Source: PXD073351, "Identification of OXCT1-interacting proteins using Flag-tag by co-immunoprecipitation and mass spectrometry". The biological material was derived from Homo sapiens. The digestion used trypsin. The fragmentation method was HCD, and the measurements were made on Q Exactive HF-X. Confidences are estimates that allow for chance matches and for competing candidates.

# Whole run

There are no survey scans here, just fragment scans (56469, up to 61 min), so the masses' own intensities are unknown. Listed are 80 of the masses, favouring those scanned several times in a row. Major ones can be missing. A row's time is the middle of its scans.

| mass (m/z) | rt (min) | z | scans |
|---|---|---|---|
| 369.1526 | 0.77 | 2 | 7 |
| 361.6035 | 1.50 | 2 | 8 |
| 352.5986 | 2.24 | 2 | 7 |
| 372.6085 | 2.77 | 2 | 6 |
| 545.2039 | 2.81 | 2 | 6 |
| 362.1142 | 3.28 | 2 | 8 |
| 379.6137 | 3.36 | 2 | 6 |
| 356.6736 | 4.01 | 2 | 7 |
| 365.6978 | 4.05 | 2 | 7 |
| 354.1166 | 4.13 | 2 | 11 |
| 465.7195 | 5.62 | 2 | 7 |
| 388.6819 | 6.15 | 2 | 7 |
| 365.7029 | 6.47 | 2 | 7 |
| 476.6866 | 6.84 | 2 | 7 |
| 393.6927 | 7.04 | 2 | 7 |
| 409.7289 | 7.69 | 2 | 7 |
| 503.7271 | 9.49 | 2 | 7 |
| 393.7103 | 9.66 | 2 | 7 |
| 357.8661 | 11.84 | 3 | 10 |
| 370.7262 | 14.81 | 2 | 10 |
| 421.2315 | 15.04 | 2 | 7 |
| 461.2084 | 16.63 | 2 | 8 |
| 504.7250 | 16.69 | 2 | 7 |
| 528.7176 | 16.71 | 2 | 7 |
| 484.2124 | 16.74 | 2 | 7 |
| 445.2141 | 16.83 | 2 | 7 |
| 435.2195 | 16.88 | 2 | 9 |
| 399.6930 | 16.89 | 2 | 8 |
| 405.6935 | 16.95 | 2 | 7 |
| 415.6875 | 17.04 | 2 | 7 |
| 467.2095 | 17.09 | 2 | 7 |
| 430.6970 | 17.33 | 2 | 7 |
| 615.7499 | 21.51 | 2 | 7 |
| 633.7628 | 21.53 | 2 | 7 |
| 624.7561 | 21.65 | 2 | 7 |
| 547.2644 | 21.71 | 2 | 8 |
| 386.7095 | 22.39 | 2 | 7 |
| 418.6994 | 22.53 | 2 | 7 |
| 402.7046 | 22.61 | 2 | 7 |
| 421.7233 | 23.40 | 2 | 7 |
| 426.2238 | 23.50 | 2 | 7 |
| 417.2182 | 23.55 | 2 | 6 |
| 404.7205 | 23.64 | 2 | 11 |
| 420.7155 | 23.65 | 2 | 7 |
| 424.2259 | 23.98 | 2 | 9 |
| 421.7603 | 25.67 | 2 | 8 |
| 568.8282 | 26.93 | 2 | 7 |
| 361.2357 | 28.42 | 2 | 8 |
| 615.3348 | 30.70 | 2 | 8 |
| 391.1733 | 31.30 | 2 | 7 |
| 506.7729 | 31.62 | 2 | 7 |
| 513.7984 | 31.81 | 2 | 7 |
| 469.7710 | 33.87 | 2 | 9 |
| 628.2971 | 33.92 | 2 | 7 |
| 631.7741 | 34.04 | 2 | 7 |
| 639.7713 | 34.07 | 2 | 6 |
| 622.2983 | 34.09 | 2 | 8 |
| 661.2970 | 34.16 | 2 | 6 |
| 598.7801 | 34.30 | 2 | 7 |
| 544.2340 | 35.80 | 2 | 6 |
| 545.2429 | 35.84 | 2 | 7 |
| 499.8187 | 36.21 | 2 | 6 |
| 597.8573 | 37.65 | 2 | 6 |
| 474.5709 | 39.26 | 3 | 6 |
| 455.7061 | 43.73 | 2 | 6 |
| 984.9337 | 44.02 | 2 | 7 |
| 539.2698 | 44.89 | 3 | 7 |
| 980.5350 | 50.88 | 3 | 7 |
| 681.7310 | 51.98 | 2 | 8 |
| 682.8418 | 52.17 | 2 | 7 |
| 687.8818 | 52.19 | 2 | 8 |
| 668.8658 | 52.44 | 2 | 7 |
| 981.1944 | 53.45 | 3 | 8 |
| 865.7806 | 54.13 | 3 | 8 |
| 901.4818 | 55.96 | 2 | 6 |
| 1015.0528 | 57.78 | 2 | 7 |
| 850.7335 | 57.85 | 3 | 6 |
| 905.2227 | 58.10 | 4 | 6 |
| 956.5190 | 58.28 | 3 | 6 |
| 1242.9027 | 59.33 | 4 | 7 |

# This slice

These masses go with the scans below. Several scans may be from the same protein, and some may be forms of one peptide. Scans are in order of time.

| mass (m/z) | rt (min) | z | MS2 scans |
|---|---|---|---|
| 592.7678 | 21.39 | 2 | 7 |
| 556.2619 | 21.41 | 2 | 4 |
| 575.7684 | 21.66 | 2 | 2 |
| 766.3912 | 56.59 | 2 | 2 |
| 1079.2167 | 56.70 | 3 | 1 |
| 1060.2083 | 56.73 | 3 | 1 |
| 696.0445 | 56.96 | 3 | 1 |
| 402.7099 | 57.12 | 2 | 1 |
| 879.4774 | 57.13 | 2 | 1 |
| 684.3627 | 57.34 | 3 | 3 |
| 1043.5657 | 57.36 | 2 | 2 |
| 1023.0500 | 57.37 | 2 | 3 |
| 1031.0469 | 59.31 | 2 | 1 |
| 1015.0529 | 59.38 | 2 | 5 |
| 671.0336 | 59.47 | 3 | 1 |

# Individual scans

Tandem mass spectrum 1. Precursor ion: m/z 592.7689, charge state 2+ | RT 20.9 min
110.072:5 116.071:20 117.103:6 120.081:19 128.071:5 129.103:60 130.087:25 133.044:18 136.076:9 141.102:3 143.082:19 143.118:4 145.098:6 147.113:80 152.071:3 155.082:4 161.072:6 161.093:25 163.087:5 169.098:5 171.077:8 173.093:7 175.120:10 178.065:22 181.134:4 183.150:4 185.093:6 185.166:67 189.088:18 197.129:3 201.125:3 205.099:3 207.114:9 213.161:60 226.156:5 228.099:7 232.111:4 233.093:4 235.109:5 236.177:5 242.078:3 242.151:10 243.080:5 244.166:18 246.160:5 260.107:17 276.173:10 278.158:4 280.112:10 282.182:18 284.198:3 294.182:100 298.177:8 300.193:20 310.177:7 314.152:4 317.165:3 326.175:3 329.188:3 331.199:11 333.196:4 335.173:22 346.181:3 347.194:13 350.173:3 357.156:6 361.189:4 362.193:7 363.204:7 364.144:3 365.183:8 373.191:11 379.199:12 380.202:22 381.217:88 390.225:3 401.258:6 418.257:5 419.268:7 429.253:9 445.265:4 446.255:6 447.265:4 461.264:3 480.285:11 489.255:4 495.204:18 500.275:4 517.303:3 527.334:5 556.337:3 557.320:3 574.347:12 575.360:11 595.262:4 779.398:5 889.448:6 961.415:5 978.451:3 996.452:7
Interpreted peaks: 147.113 y1, 347.194 y3, 517.303 y5, 779.398 y7, 996.452 y9, 189.088 b2, 129.103 y1-H2O, 130.087 y1-NH3, 242.151 y2-H2O, 329.188 y3-H2O, 500.275 y5-NH3, 978.451 y9-H2O, 171.077 b2-H2O, 228.099 b3-H2O, 161.093 a2, 120.081 immonium F, 133.044 immonium C(cam)
Best candidate: STGC[+57.0215]DFAVSP[+15.9949]K
How sure: 0.25
Other candidates: none close
From: Succinyl-CoA:3-ketoacid coenzyme A transferase 1, mitochondrial (OXCT1, P55809), if the peptide is right

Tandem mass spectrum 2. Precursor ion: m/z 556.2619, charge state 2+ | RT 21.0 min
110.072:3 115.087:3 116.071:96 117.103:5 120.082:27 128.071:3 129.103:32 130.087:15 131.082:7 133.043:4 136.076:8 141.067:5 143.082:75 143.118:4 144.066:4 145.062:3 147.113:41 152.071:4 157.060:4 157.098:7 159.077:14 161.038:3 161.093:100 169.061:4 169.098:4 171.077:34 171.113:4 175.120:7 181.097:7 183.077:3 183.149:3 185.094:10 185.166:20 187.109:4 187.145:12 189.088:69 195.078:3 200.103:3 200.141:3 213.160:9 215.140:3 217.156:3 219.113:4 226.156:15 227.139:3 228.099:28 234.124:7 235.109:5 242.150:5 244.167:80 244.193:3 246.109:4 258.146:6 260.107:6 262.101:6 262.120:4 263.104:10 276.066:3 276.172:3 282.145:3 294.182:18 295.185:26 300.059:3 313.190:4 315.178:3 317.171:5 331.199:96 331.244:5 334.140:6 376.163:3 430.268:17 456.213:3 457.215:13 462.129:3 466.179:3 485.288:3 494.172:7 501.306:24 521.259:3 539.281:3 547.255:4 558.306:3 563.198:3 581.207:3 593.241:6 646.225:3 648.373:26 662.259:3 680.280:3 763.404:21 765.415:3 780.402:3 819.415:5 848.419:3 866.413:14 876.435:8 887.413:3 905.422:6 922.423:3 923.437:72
Interpreted peaks: 147.113 y1, 244.167 y2, 331.199 y3, 430.268 y4, 501.306 y5, 648.373 y6, 763.404 y7, 866.413 y8, 923.437 y9, 189.088 b2, 246.109 b3, 129.103 y1-H2O, 130.087 y1-NH3, 226.156 y2-H2O, 227.139 y2-NH3, 313.190 y3-H2O, 242.150 y5-H2O++, 905.422 y9-H2O, 171.077 b2-H2O, 228.099 b3-H2O, 161.093 a2, 547.255 prec-H2O++, 131.082 internal-TG-CO, 133.043 internal-GC-CO, 141.067 internal-TG-H2O, 143.118 internal-AV-CO, 157.098 internal-SP-CO, 159.077 internal-TG, 161.038 internal-GC, 169.098 internal-VS-H2O, 171.113 internal-AV, 185.094 internal-SP, 187.109 internal-VS, 219.113 internal-FA, 235.109 internal-DF-CO, 258.146 internal-AVS, 263.104 internal-DF, 276.066 internal-GCD, 334.140 internal-DFA, 120.082 immonium F
Best candidate: STGCDFAVSPK
How sure: 0.99
Other candidates: none close
From: Succinyl-CoA:3-ketoacid coenzyme A transferase 1, mitochondrial (OXCT1, P55809)

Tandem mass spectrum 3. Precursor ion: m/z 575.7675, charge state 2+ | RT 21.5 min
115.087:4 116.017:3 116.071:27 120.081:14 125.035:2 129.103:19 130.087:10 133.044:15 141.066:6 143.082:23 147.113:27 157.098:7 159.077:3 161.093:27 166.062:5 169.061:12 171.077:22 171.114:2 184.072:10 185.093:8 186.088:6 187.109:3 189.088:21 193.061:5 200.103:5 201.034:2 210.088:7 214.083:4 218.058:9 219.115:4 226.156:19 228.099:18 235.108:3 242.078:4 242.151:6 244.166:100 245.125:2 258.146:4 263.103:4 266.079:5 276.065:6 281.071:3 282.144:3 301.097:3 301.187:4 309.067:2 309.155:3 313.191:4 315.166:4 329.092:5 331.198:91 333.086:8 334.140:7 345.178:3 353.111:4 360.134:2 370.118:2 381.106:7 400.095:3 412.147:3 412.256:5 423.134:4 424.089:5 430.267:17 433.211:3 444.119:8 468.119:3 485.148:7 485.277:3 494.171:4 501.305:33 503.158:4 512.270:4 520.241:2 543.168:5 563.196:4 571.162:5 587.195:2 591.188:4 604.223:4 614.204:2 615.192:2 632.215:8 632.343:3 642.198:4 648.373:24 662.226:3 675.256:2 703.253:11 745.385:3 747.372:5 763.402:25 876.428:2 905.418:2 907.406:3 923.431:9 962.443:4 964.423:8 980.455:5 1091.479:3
Interpreted peaks: 147.113 y1, 244.166 y2, 331.198 y3, 430.267 y4, 501.305 y5, 648.373 y6, 763.402 y7, 923.431 y8, 980.455 y9, 171.077 b2, 228.099 b3, 503.158 b5, 129.103 y1-H2O, 130.087 y1-NH3, 226.156 y2-H2O, 313.191 y3-H2O, 412.256 y4-H2O, 242.151 y5-H2O++, 745.385 y7-H2O, 905.418 y8-H2O, 962.443 y9-H2O, 210.088 b3-H2O, 370.118 b4-H2O, 485.148 b5-H2O, 632.215 b6-H2O, 703.253 b7-H2O, 143.082 a2, 200.103 a3, 141.066 internal-TG-H2O, 157.098 internal-SP-CO, 159.077 internal-TG, 171.114 internal-AV, 185.093 internal-SP, 187.109 internal-VS, 218.058 internal-GC[+57.0215], 219.115 internal-FA, 235.108 internal-DF-CO, 258.146 internal-AVS, 263.103 internal-DF, 276.065 internal-C[+57.0215]D, 333.086 internal-GC[+57.0215]D, 334.140 internal-DFA, 423.134 internal-C[+57.0215]DF, 433.211 internal-DFAV, 494.171 internal-C[+57.0215]DFA, 120.081 immonium F, 133.044 immonium C(cam)
Best candidate: S[-18.0106]TGC[+57.0215]DFAVSPK
How sure: 0.45
Other candidates: ST[-18.0106]GC[+57.0215]DFAVSPK 0.40
From: Succinyl-CoA:3-ketoacid coenzyme A transferase 1, mitochondrial (OXCT1, P55809)

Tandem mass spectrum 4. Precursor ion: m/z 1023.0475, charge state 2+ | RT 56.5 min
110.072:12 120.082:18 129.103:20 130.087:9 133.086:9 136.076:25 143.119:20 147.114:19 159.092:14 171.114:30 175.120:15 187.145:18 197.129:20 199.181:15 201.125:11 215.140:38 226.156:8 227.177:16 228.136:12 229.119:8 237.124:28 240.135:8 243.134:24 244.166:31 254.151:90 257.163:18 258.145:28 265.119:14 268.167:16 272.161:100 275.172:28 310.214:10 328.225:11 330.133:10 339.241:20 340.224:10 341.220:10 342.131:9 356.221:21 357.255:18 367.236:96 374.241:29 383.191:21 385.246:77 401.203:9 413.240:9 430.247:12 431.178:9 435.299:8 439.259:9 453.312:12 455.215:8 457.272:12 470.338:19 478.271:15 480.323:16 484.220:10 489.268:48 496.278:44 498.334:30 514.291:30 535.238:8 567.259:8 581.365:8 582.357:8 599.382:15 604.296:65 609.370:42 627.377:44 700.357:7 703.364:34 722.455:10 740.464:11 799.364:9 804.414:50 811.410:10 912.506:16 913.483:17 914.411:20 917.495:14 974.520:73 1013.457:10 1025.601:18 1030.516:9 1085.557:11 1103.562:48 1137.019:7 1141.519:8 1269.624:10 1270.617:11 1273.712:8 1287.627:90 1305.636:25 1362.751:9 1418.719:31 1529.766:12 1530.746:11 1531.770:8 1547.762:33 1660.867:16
Interpreted peaks: 147.114 y1, 275.172 y2, 374.241 y3, 489.268 y4, 604.296 y5, 703.364 y6, 804.414 y7, 917.495 y8, 974.520 y9, 1103.562 y10, 1305.636 y11, 1418.719 y12, 1547.762 y13, 171.114 b2, 272.161 b3, 385.246 b4, 498.334 b5, 627.377 b6, 740.464 b7, 129.103 y1-H2O, 130.087 y1-NH3, 257.163 y2-H2O, 258.145 y2-NH3, 1085.557 y10-H2O, 1287.627 y11-H2O, 1529.766 y13-H2O, 1530.746 y13-NH3, 254.151 b3-H2O, 367.236 b4-H2O, 480.323 b5-H2O, 143.119 a2, 244.166 a3, 470.338 a5, 599.382 a6, 187.145 internal-LT-CO, 197.129 internal-LT-H2O, 199.181 internal-LI-CO, 201.125 internal-TV, 215.140 internal-LT, 227.177 internal-LI, 228.136 internal-VQ, 243.134 internal-IE, 310.214 internal-LTL-H2O, 328.225 internal-LTL, 330.133 internal-VDD, 356.221 internal-LIE, 401.203 internal-EGLT, 431.178 internal-TVDD, 159.092 immonium W
Best candidate: GLTLIELW[+15.9949]EGLTVDDVQK
How sure: 0.90
Other candidates: none close
From: Succinyl-CoA:3-ketoacid coenzyme A transferase 1, mitochondrial (OXCT1, P55809)

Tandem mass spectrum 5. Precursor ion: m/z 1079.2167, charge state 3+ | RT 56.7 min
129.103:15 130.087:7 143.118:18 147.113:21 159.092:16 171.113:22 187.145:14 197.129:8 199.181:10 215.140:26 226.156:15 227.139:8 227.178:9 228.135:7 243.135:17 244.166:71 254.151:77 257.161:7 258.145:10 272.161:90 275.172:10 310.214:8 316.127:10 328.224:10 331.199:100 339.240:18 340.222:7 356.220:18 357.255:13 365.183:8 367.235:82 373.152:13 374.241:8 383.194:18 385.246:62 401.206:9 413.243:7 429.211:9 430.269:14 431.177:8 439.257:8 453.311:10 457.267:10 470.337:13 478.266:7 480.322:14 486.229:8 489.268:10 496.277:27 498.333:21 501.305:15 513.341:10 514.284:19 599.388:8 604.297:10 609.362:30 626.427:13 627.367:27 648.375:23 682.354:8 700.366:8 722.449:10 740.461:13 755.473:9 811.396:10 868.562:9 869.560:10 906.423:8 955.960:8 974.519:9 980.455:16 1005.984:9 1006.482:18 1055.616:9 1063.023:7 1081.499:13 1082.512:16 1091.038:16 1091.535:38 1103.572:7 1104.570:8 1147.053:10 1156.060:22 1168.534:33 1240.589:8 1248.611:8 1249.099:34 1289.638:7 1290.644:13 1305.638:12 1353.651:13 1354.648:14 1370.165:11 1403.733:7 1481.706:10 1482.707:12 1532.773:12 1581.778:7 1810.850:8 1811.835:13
Compared with scan 2, this peptide measures about 2124.12 Da heavier. The peaks in common include that scan's y1, y2, y3, y4, y5 and y6.
Interpreted peaks: 147.113 y1, 244.166 y2, 331.199 y3, 430.269 y4, 501.305 y5, 648.375 y6, 980.455 y9, 1081.499 y10, 1168.534 y11, 1353.651 y12, 1481.706 y13, 1810.850 y16, 1005.984 y18++, 1091.038 y20++, 1248.611 y22++, 171.113 b2, 272.161 b3, 385.246 b4, 498.333 b5, 627.367 b6, 740.461 b7, 129.103 y1-H2O, 130.087 y1-NH3, 226.156 y2-H2O, 227.139 y2-NH3, 413.243 y4-NH3, 1082.512 y20-NH3++, 1147.053 y21-NH3++, 254.151 b3-H2O, 367.235 b4-H2O, 480.322 b5-H2O, 609.362 b6-H2O, 722.449 b7-H2O, 143.118 a2, 470.337 a5, 187.145 internal-LT-CO, 197.129 internal-LT-H2O, 199.181 internal-LI-CO, 215.140 internal-LT, 227.178 internal-LI, 228.135 internal-VQ, 243.135 internal-IE, 258.145 internal-AVS, 310.214 internal-LTL-H2O, 328.224 internal-LTL, 356.220 internal-LIE, 373.152 internal-WEG, 401.206 internal-EGLT, 429.211 internal-ELW, 431.177 internal-TVDD, 457.267 internal-TLIE, 159.092 immonium W, 1006.482 y18++ isotope, 1091.535 y20++ isotope, 1354.648 y12 isotope, 1482.707 y13 isotope
Best candidate: GLTLIELWEGLTVDDVQK[+57.0215]STGC[+57.0215]DFAVSPK
How sure: 0.90
Other candidates: none close
From: Succinyl-CoA:3-ketoacid coenzyme A transferase 1, mitochondrial (OXCT1, P55809)

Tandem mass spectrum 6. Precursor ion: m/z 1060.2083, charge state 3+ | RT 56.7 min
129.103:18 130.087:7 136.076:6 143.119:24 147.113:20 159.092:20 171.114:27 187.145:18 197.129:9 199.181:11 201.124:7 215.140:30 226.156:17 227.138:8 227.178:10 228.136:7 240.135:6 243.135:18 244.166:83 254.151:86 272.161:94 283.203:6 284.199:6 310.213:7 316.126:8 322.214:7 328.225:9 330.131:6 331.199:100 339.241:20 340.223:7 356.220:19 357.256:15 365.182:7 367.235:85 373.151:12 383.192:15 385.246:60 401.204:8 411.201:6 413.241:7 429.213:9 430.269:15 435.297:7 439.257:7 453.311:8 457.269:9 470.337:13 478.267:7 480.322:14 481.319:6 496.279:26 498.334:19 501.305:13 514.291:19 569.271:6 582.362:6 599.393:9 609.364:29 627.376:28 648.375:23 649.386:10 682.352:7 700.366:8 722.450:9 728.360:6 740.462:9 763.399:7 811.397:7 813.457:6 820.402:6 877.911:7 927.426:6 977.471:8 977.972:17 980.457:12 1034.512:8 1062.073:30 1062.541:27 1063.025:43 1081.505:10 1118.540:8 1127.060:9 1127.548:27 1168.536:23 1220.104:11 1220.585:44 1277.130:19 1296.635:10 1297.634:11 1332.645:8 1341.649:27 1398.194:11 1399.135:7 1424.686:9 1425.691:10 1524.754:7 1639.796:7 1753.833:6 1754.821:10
Compared with scan 5, the neutral mass is about 57.03 Da lighter. The peaks in common include scan 5's y2, y3, y4, y5, y6, y9, y10 and y11. Shifted by that mass, divided by the ion's charge: scan 5's y12 to 1296.635, y13 to 1424.686, y16 to 1753.833, y18++ to 977.471.
Interpreted peaks: 147.113 y1, 244.166 y2, 331.199 y3, 430.269 y4, 501.305 y5, 648.375 y6, 763.399 y7, 980.457 y9, 1081.505 y10, 1168.536 y11, 1296.635 y12, 1424.686 y13, 1753.833 y16, 977.471 y18++, 171.114 b2, 272.161 b3, 385.246 b4, 498.334 b5, 627.376 b6, 740.462 b7, 129.103 y1-H2O, 130.087 y1-NH3, 226.156 y2-H2O, 227.138 y2-NH3, 413.241 y4-NH3, 1118.540 y21-NH3++, 1332.645 y24-NH3++, 254.151 b3-H2O, 367.235 b4-H2O, 480.322 b5-H2O, 609.364 b6-H2O, 722.450 b7-H2O, 143.119 a2, 470.337 a5, 187.145 internal-LT-CO, 197.129 internal-LT-H2O, 199.181 internal-LI-CO, 201.124 internal-TV, 215.140 internal-LT, 227.178 internal-LI, 228.136 internal-VQ, 243.135 internal-IE, 310.213 internal-LTL-H2O, 328.225 internal-LTL, 330.131 internal-VDD, 356.220 internal-LIE, 373.151 internal-WEG, 401.204 internal-EGLT, 411.201 internal-ELW-H2O, 429.213 internal-ELW, 457.269 internal-TLIE, 159.092 immonium W, 977.972 y18++ isotope, 1297.634 y12 isotope, 1425.691 y13 isotope
Best candidate: GLTLIELWEGLTVDDVQKSTGC[+57.0215]DFAVSPK
How sure: 0.99
Other candidates: none close
From: Succinyl-CoA:3-ketoacid coenzyme A transferase 1, mitochondrial (OXCT1, P55809)

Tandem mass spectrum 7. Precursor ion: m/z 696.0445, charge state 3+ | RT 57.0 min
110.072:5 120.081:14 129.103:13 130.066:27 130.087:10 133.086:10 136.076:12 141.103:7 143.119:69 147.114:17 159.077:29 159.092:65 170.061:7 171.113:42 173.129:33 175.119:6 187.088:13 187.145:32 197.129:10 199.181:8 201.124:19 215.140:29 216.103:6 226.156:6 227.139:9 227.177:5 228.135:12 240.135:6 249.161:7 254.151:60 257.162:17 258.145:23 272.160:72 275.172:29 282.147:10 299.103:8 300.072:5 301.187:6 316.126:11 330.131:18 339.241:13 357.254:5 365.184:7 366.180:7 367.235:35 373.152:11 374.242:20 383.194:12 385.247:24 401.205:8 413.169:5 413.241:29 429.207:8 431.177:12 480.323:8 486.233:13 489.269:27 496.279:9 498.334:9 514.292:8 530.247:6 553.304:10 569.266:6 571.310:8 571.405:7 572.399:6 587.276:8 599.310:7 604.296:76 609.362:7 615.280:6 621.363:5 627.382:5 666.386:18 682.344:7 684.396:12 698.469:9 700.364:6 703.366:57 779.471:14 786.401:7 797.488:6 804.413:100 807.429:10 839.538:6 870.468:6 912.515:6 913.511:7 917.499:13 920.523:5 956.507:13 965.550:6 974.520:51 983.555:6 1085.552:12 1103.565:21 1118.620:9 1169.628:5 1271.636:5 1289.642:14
Against scan 4, the neutral mass is about 41.03 Da heavier. Shared peaks include scan 4's y3, y4, y5, y6, y7, y8, y9 and y10.
Interpreted peaks: 147.114 y1, 275.172 y2, 374.242 y3, 489.269 y4, 604.296 y5, 703.366 y6, 804.413 y7, 917.499 y8, 974.520 y9, 1103.565 y10, 1289.642 y11, 171.113 b2, 272.160 b3, 385.247 b4, 498.334 b5, 684.396 b6, 797.488 b7, 983.555 b8, 1169.628 b10, 129.103 y1-H2O, 130.087 y1-NH3, 257.162 y2-H2O, 258.145 y2-NH3, 587.276 y5-NH3, 786.401 y7-H2O, 956.507 y9-H2O, 1085.552 y10-H2O, 1271.636 y11-H2O, 254.151 b3-H2O, 367.235 b4-H2O, 480.323 b5-H2O, 666.386 b6-H2O, 779.471 b7-H2O, 965.550 b8-H2O, 143.119 a2, 357.254 a4, 173.129 internal-TV-CO, 187.145 internal-LT-CO, 197.129 internal-LT-H2O, 199.181 internal-LI-CO, 201.124 internal-TV, 215.140 internal-LT, 227.177 internal-LI, 228.135 internal-VQ, 330.131 internal-VDD, 373.152 internal-WEG, 401.205 internal-EGLT, 413.241 internal-LIE[+57.0215], 431.177 internal-TVDD, 514.292 internal-TLIE[+57.0215], 615.280 internal-E[+57.0215]LWE, 159.092 immonium W
Best candidate: GLTLIE[+57.0215]LWEGLTVDDVQK
How sure: 0.75
Other candidates: none close
From: Succinyl-CoA:3-ketoacid coenzyme A transferase 1, mitochondrial (OXCT1, P55809), if the peptide is right

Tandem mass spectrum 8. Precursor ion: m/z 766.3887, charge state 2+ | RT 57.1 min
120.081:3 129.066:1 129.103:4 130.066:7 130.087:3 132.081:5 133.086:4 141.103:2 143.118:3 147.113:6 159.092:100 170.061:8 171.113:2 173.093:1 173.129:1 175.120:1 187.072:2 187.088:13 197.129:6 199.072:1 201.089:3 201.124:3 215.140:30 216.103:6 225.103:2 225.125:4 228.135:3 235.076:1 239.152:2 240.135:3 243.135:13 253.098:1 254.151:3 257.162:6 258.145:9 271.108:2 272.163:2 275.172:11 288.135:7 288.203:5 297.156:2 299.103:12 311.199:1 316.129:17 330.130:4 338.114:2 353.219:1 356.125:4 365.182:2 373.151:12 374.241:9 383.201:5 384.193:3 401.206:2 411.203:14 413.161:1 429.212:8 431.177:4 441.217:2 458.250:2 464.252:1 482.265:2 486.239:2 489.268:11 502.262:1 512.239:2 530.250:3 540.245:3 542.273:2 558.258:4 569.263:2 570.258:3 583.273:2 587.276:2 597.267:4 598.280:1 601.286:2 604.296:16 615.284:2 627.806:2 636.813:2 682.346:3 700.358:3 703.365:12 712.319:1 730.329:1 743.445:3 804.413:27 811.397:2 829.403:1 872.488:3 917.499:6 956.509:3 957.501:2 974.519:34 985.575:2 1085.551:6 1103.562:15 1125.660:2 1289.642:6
Relative to scan 4, the neutral mass is about 513.32 Da lighter. Shared peaks include scan 4's y3, y4, y5, y6, y7, y8, y9 and y10.
Interpreted peaks: 147.113 y1, 275.172 y2, 374.241 y3, 489.268 y4, 604.296 y5, 703.365 y6, 804.413 y7, 917.499 y8, 974.519 y9, 1103.562 y10, 1289.642 y11, 243.135 b2, 429.212 b3, 558.258 b4, 615.284 b5, 129.103 y1-H2O, 130.087 y1-NH3, 257.162 y2-H2O, 258.145 y2-NH3, 956.509 y9-H2O, 957.501 y9-NH3, 1085.551 y10-H2O, 636.813 y11-NH3++, 225.125 b2-H2O, 411.203 b3-H2O, 540.245 b4-H2O, 597.267 b5-H2O, 811.397 b7-H2O, 215.140 a2, 143.118 internal-GL-CO, 171.113 internal-GL, 173.129 internal-TV-CO, 187.072 internal-EG, 201.124 internal-TV, 228.135 internal-VQ, 254.151 internal-GLT-H2O, 272.163 internal-GLT, 288.135 internal-WE-CO, 316.129 internal-WE, 330.130 internal-VDD, 373.151 internal-WEG, 401.206 internal-EGLT, 431.177 internal-TVDD, 486.239 internal-LWEG, 159.092 immonium W
Best candidate: ELWEGLTVDDVQK
How sure: 0.99
Other candidates: none close
From: Succinyl-CoA:3-ketoacid coenzyme A transferase 1, mitochondrial (OXCT1, P55809)

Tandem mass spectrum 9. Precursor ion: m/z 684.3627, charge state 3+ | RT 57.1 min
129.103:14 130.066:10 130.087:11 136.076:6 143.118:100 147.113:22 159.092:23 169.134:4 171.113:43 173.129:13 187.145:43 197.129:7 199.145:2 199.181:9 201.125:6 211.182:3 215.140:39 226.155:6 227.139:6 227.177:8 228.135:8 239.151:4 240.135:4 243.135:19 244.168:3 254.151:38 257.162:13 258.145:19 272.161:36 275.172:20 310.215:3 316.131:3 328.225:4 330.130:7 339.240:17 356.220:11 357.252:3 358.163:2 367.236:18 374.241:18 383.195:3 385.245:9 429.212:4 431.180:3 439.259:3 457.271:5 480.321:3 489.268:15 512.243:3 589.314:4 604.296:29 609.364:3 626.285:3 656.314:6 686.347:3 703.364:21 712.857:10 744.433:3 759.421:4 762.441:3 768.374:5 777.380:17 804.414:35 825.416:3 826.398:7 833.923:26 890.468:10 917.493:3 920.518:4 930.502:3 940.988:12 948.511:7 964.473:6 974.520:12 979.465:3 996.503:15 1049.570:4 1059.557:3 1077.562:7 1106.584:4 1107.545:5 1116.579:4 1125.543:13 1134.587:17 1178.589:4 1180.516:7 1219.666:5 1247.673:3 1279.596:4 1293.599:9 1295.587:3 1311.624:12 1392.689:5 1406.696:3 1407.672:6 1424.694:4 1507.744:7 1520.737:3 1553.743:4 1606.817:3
Relative to scan 4, the neutral mass is about 5.99 Da heavier. Shared peaks include that scan's y2, y3, y4, y5, y6, y7, y8 and y9. Shifted by that mass: that scan's y11 to 1311.624, y13 to 1553.743.
Interpreted peaks: 147.113 y1, 275.172 y2, 374.241 y3, 489.268 y4, 604.296 y5, 703.364 y6, 804.414 y7, 917.493 y8, 974.520 y9, 1125.543 y10, 1311.624 y11, 656.314 y11++, 712.857 y12++, 1553.743 y13, 777.380 y13++, 833.923 y14++, 890.468 y15++, 940.988 y16++, 171.113 b2, 272.161 b3, 385.245 b4, 1077.562 b9, 1134.587 b10, 1247.673 b11, 129.103 y1-H2O, 130.087 y1-NH3, 257.162 y2-H2O, 258.145 y2-NH3, 1406.696 y12-H2O, 1407.672 y12-NH3, 768.374 y13-H2O++, 825.416 y14-NH3++, 254.151 b3-H2O, 367.236 b4-H2O, 480.321 b5-H2O, 609.364 b6-H2O, 1059.557 b9-H2O, 1116.579 b10-H2O, 143.118 a2, 244.168 a3, 357.252 a4, 1049.570 a9, 1106.584 a10, 1219.666 a11, 173.129 internal-TV-CO, 187.145 internal-LT-CO, 197.129 internal-LT-H2O, 199.181 internal-LI-CO, 201.125 internal-TV, 215.140 internal-LT, 227.177 internal-LI, 228.135 internal-VQ, 243.135 internal-IE, 310.215 internal-LTL-H2O, 328.225 internal-LTL, 330.130 internal-VDD, 356.220 internal-LIE, 429.212 internal-ELW, 431.180 internal-TVDD, 457.271 internal-TLIE, 159.092 immonium W
Best candidate: GLTLIELWEGLTVDDVQK and a sodium ion in place of a proton (+21.982 Da), position not fixed by the fragments
How sure: 0.90
Other candidates: none close
From: Succinyl-CoA:3-ketoacid coenzyme A transferase 1, mitochondrial (OXCT1, P55809)

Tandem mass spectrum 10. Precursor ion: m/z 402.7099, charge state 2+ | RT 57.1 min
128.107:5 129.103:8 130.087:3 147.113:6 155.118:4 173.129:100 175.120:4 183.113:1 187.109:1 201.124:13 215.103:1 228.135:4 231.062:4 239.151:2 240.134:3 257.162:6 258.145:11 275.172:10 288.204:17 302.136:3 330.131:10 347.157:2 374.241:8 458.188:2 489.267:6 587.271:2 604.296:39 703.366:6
Relative to scan 8, this peptide measures about 727.36 Da lighter. Recurring here: scan 8's y1, y2, y3, y4, y5 and y6.
Interpreted peaks: 147.113 y1, 275.172 y2, 374.241 y3, 489.267 y4, 604.296 y5, 703.366 y6, 201.124 b2, 129.103 y1-H2O, 130.087 y1-NH3, 257.162 y2-H2O, 258.145 y2-NH3, 587.271 y5-NH3, 183.113 b2-H2O, 173.129 a2, 187.109 internal-VD-CO, 215.103 internal-VD, 228.135 internal-VQ, 231.062 internal-DD, 330.131 internal-VDD, 458.188 internal-DDVQ
Best candidate: TVDDVQK
How sure: 0.99
Other candidates: none close
From: Succinyl-CoA:3-ketoacid coenzyme A transferase 1, mitochondrial (OXCT1, P55809)

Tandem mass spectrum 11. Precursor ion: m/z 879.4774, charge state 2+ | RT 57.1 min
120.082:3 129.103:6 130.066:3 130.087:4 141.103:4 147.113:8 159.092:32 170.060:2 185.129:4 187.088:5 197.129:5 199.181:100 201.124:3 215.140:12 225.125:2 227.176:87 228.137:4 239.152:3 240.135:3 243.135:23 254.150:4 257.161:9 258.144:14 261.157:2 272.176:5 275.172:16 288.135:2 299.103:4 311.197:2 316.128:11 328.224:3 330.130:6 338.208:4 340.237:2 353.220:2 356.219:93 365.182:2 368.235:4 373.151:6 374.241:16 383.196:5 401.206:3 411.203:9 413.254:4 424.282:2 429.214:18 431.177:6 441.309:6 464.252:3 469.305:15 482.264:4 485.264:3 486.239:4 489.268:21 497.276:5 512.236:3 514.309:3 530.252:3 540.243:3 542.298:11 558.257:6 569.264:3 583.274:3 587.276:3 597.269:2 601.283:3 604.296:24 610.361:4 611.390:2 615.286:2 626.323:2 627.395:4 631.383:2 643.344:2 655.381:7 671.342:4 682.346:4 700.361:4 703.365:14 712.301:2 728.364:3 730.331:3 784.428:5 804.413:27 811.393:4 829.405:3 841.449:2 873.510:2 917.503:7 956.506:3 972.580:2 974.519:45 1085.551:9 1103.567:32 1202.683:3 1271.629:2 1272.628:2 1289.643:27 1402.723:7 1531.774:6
Compared with scan 8, this peptide measures about 226.18 Da heavier. Recurring here: scan 8's y4, y5, y6, y7, y8, y9, y10 and y11. Shifted by that mass: scan 8's b2 to 469.305 (b4 here), b3 to 655.381 (b5 here), b4 to 784.428 (b6 here), b5 to 841.449 (b7 here).
Interpreted peaks: 147.113 y1, 275.172 y2, 374.241 y3, 489.268 y4, 604.296 y5, 703.365 y6, 804.413 y7, 917.503 y8, 974.519 y9, 1103.567 y10, 1289.643 y11, 1402.723 y12, 1531.774 y13, 227.176 b2, 356.219 b3, 469.305 b4, 655.381 b5, 784.428 b6, 841.449 b7, 129.103 y1-H2O, 130.087 y1-NH3, 257.161 y2-H2O, 258.144 y2-NH3, 587.276 y5-NH3, 956.506 y9-H2O, 1085.551 y10-H2O, 1271.629 y11-H2O, 338.208 b3-H2O, 199.181 a2, 328.224 a3, 441.309 a4, 197.129 internal-LT-H2O, 201.124 internal-TV, 215.140 internal-LT, 225.125 internal-IE-H2O, 228.137 internal-VQ, 243.135 internal-IE, 330.130 internal-VDD, 373.151 internal-WEG, 401.206 internal-EGLT, 411.203 internal-ELW-H2O, 429.214 internal-ELW, 431.177 internal-TVDD, 486.239 internal-LWEG, 542.298 internal-IELW, 558.257 internal-ELWE, 159.092 immonium W, 1272.628 y11-H2O isotope
Best candidate: LIELWEGLTVDDVQK
How sure: 0.99
Other candidates: none close
From: Succinyl-CoA:3-ketoacid coenzyme A transferase 1, mitochondrial (OXCT1, P55809)

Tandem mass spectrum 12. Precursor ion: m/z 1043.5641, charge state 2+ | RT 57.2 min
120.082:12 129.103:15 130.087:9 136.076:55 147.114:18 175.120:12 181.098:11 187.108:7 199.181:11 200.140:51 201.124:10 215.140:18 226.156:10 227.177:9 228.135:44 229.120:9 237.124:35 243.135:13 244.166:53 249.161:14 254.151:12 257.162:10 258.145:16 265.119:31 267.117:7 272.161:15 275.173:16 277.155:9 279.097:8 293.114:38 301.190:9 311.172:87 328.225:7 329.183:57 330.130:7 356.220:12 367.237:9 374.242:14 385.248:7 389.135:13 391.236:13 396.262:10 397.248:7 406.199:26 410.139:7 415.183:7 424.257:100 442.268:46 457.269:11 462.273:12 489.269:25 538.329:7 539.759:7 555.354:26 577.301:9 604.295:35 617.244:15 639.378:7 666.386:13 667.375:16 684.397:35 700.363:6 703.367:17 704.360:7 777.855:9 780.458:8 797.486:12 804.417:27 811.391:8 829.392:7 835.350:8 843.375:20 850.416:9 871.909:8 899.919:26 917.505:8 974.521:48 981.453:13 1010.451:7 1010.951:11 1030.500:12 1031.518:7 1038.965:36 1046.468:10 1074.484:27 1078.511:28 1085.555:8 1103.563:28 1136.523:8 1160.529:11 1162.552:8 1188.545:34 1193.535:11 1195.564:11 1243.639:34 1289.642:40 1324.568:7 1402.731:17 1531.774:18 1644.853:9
Against scan 9, this peptide measures about 35.05 Da heavier. Recurring here: that scan's y2, y3, y4, y5, y6, y7, y8 and y9.
Interpreted peaks: 147.114 y1, 275.173 y2, 374.242 y3, 489.269 y4, 604.295 y5, 703.367 y6, 804.417 y7, 917.505 y8, 974.521 y9, 1103.563 y10, 1289.642 y11, 1402.731 y12, 1531.774 y13, 1644.853 y14, 228.135 b2, 329.183 b3, 442.268 b4, 555.354 b5, 684.397 b6, 797.486 b7, 129.103 y1-H2O, 130.087 y1-NH3, 257.162 y2-H2O, 258.145 y2-NH3, 1085.555 y10-H2O, 311.172 b3-H2O, 424.257 b4-H2O, 666.386 b6-H2O, 200.140 a2, 301.190 a3, 199.181 internal-LI-CO, 201.124 internal-TV, 215.140 internal-LT, 227.177 internal-LI, 243.135 internal-IE, 254.151 internal-GLT-H2O, 272.161 internal-GLT, 328.225 internal-LTL, 330.130 internal-VDD, 356.220 internal-LIE, 457.269 internal-TLIE
Best candidate: [+57.0215]-GLTLIELWEGLTVDDVQK
How sure: 0.70
Other candidates: none close
From: Succinyl-CoA:3-ketoacid coenzyme A transferase 1, mitochondrial (OXCT1, P55809), if the peptide is right

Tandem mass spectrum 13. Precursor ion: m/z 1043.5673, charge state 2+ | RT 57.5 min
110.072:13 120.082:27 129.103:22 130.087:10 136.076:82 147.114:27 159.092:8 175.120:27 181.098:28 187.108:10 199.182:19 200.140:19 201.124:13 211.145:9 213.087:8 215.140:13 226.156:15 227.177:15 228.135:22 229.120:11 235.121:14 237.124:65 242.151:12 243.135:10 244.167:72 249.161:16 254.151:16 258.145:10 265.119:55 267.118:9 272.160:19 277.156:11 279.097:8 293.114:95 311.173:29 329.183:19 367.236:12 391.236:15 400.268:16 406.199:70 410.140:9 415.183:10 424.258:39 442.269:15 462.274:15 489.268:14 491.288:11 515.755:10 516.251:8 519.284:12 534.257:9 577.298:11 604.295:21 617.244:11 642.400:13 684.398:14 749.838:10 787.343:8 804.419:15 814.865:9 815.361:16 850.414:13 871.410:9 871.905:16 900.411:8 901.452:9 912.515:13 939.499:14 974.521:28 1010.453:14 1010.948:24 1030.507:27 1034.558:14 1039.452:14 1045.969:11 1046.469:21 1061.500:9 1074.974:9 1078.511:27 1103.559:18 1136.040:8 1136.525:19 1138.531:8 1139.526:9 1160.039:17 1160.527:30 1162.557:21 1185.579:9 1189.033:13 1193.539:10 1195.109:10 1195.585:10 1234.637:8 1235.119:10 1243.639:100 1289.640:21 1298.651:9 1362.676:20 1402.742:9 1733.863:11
Against scan 9, this peptide measures about 35.05 Da heavier. Recurring here: that scan's y1, y4, y5, y7 and y9.
Interpreted peaks: 147.114 y1, 489.268 y4, 604.295 y5, 804.419 y7, 974.521 y9, 1103.559 y10, 1289.640 y11, 1402.742 y12, 228.135 b2, 329.183 b3, 442.269 b4, 684.398 b6, 129.103 y1-H2O, 130.087 y1-NH3, 258.145 y2-NH3, 311.173 b3-H2O, 424.258 b4-H2O, 200.140 a2, 1034.558 prec-H2O++, 159.092 immonium W
Best candidate: [+57.0215]-GLTLIELWEGLTVDDVQK
How sure: 0.75
Other candidates: none close
From: Succinyl-CoA:3-ketoacid coenzyme A transferase 1, mitochondrial (OXCT1, P55809), if the peptide is right

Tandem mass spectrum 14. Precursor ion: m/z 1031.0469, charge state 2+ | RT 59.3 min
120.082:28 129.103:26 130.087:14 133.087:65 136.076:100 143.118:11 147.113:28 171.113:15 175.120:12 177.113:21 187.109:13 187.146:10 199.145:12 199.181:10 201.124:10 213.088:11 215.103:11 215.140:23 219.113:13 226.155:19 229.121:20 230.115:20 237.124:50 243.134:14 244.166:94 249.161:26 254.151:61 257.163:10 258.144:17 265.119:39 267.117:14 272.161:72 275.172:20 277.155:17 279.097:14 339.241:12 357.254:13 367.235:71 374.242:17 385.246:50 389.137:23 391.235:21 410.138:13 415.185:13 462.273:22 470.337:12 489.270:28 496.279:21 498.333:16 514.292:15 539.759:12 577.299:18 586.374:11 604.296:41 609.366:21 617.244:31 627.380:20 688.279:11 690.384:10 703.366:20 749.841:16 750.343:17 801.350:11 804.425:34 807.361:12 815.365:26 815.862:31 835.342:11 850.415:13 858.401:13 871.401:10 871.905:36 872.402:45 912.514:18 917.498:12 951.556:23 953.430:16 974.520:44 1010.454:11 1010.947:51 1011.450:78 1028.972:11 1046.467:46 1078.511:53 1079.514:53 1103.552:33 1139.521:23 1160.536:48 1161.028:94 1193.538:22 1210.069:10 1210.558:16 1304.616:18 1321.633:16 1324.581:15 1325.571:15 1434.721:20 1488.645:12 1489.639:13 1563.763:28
Relative to scan 9, the neutral mass is about 10.01 Da heavier. Shared peaks include scan 9's y1, y2, y3, y4, y5, y6, y8 and y9. Shifted by that mass: scan 9's y11 to 1321.633, y13 to 1563.763.
Interpreted peaks: 147.113 y1, 275.172 y2, 374.242 y3, 489.270 y4, 604.296 y5, 703.366 y6, 917.498 y8, 974.520 y9, 1321.633 y11, 1434.721 y12, 1563.763 y13, 171.113 b2, 272.161 b3, 385.246 b4, 498.333 b5, 627.380 b6, 129.103 y1-H2O, 130.087 y1-NH3, 257.163 y2-H2O, 258.144 y2-NH3, 1304.616 y11-NH3, 254.151 b3-H2O, 367.235 b4-H2O, 609.366 b6-H2O, 143.118 a2, 244.166 a3, 357.254 a4, 470.337 a5
Best candidate: GLTLIELW[+31.9898]EGLTVDDVQK
How sure: 0.90
Other candidates: none close
From: Succinyl-CoA:3-ketoacid coenzyme A transferase 1, mitochondrial (OXCT1, P55809)

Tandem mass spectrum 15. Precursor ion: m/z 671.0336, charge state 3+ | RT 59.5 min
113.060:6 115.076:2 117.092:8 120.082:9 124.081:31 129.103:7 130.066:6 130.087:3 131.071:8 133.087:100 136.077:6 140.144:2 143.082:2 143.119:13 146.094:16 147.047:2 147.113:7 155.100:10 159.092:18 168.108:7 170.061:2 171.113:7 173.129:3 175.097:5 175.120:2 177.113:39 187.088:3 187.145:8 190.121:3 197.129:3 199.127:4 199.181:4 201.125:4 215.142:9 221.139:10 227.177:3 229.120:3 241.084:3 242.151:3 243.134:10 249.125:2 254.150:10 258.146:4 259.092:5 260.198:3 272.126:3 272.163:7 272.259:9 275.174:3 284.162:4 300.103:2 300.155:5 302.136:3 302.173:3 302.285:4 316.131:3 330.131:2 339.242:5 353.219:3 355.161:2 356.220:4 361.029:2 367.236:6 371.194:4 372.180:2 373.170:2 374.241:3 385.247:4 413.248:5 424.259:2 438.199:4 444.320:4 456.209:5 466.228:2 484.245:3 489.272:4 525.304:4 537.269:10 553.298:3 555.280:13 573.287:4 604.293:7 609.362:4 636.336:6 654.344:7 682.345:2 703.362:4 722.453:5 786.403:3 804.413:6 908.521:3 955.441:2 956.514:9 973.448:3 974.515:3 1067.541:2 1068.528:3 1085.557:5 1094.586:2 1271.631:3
Interpreted peaks: no ion series assigned
Best candidate: no reliable match

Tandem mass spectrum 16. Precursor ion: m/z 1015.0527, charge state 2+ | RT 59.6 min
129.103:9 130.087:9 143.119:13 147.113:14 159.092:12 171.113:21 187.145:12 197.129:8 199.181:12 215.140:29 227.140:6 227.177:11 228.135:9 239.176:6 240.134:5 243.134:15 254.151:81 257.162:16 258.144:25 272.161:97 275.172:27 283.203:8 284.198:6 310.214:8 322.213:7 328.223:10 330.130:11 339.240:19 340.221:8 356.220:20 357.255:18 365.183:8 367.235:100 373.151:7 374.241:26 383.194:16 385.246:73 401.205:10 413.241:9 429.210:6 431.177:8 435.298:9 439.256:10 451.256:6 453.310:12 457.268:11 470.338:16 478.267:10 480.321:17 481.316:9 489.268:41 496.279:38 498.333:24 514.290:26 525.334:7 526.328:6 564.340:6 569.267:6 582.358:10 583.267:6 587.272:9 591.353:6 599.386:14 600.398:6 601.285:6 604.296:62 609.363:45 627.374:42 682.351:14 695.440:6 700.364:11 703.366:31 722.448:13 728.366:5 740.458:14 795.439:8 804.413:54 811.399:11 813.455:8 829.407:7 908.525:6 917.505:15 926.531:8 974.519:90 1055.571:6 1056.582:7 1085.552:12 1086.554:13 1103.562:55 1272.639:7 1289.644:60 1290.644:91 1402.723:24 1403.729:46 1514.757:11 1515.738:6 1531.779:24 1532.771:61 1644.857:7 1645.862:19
Compared with scan 4, this peptide measures about 15.99 Da lighter. Shared peaks include scan 4's y3, y4, y5, y6, y7, y8, y9 and y10. Moved by the same mass: scan 4's y11 to 1289.644, y12 to 1402.723, y13 to 1531.779.
Interpreted peaks: 147.113 y1, 275.172 y2, 374.241 y3, 489.268 y4, 604.296 y5, 703.366 y6, 804.413 y7, 917.505 y8, 974.519 y9, 1103.562 y10, 1289.644 y11, 1402.723 y12, 1531.779 y13, 1644.857 y14, 171.113 b2, 272.161 b3, 385.246 b4, 498.333 b5, 627.374 b6, 740.458 b7, 926.531 b8, 1055.571 b9, 129.103 y1-H2O, 130.087 y1-NH3, 257.162 y2-H2O, 258.144 y2-NH3, 587.272 y5-NH3, 1085.552 y10-H2O, 254.151 b3-H2O, 367.235 b4-H2O, 480.321 b5-H2O, 609.363 b6-H2O, 722.448 b7-H2O, 908.525 b8-H2O, 143.119 a2, 470.338 a5, 187.145 internal-LT-CO, 197.129 internal-LT-H2O, 199.181 internal-LI-CO, 215.140 internal-LT, 227.177 internal-LI, 228.135 internal-VQ, 243.134 internal-IE, 310.214 internal-LTL-H2O, 328.223 internal-LTL, 330.130 internal-VDD, 356.220 internal-LIE, 373.151 internal-WEG, 401.205 internal-EGLT, 431.177 internal-TVDD, 457.268 internal-TLIE, 159.092 immonium W, 1056.582 b9 isotope, 1086.554 y10-H2O isotope, 1290.644 y11 isotope
Best candidate: GLTLIELWEGLTVDDVQK
How sure: 0.99
Other candidates: none close
From: Succinyl-CoA:3-ketoacid coenzyme A transferase 1, mitochondrial (OXCT1, P55809)

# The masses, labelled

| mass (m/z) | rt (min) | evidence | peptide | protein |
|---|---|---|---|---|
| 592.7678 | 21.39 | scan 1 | STGC[+57.0215]DFAVSP[+15.9949]K (only a guess) | OXCT1, if the peptide is right |
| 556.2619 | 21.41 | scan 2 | STGCDFAVSPK | OXCT1 |
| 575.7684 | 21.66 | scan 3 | S[-18.0106]TGC[+57.0215]DFAVSPK (site uncertain) | OXCT1 |
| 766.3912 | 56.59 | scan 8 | ELWEGLTVDDVQK | OXCT1 |
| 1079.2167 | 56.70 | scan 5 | GLTLIELWEGLTVDDVQK[+57.0215]STGC[+57.0215]DFAVSPK | OXCT1 |
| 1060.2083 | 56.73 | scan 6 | GLTLIELWEGLTVDDVQKSTGC[+57.0215]DFAVSPK | OXCT1 |
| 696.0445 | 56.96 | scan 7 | GLTLIE[+57.0215]LWEGLTVDDVQK (uncertain) | OXCT1, if the peptide is right |
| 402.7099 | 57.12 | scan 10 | TVDDVQK | OXCT1 |
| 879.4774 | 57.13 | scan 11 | LIELWEGLTVDDVQK | OXCT1 |
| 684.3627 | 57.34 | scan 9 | GLTLIELWEGLTVDDVQK + a sodium ion in place of a proton (+21.982 Da) (site open) | OXCT1 |
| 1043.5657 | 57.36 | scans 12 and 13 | [+57.0215]-GLTLIELWEGLTVDDVQK (uncertain) | OXCT1, if the peptide is right |
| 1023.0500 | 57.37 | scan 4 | GLTLIELW[+15.9949]EGLTVDDVQK | OXCT1 |
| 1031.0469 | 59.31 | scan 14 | GLTLIELW[+31.9898]EGLTVDDVQK | OXCT1 |
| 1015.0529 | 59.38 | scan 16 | GLTLIELWEGLTVDDVQK | OXCT1 |
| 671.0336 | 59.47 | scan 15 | unlabelled | - |

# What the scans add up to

- Scans 2, 3, 4, 5, 6, 8, 9, 10, 11, 14 and 16: 6 peptides of Succinyl-CoA:3-ketoacid coenzyme A transferase 1, mitochondrial (OXCT1, P55809). These scans cover residues 483-511 of its 520 residues. Scans 1, 7, 12 and 13 may belong here too.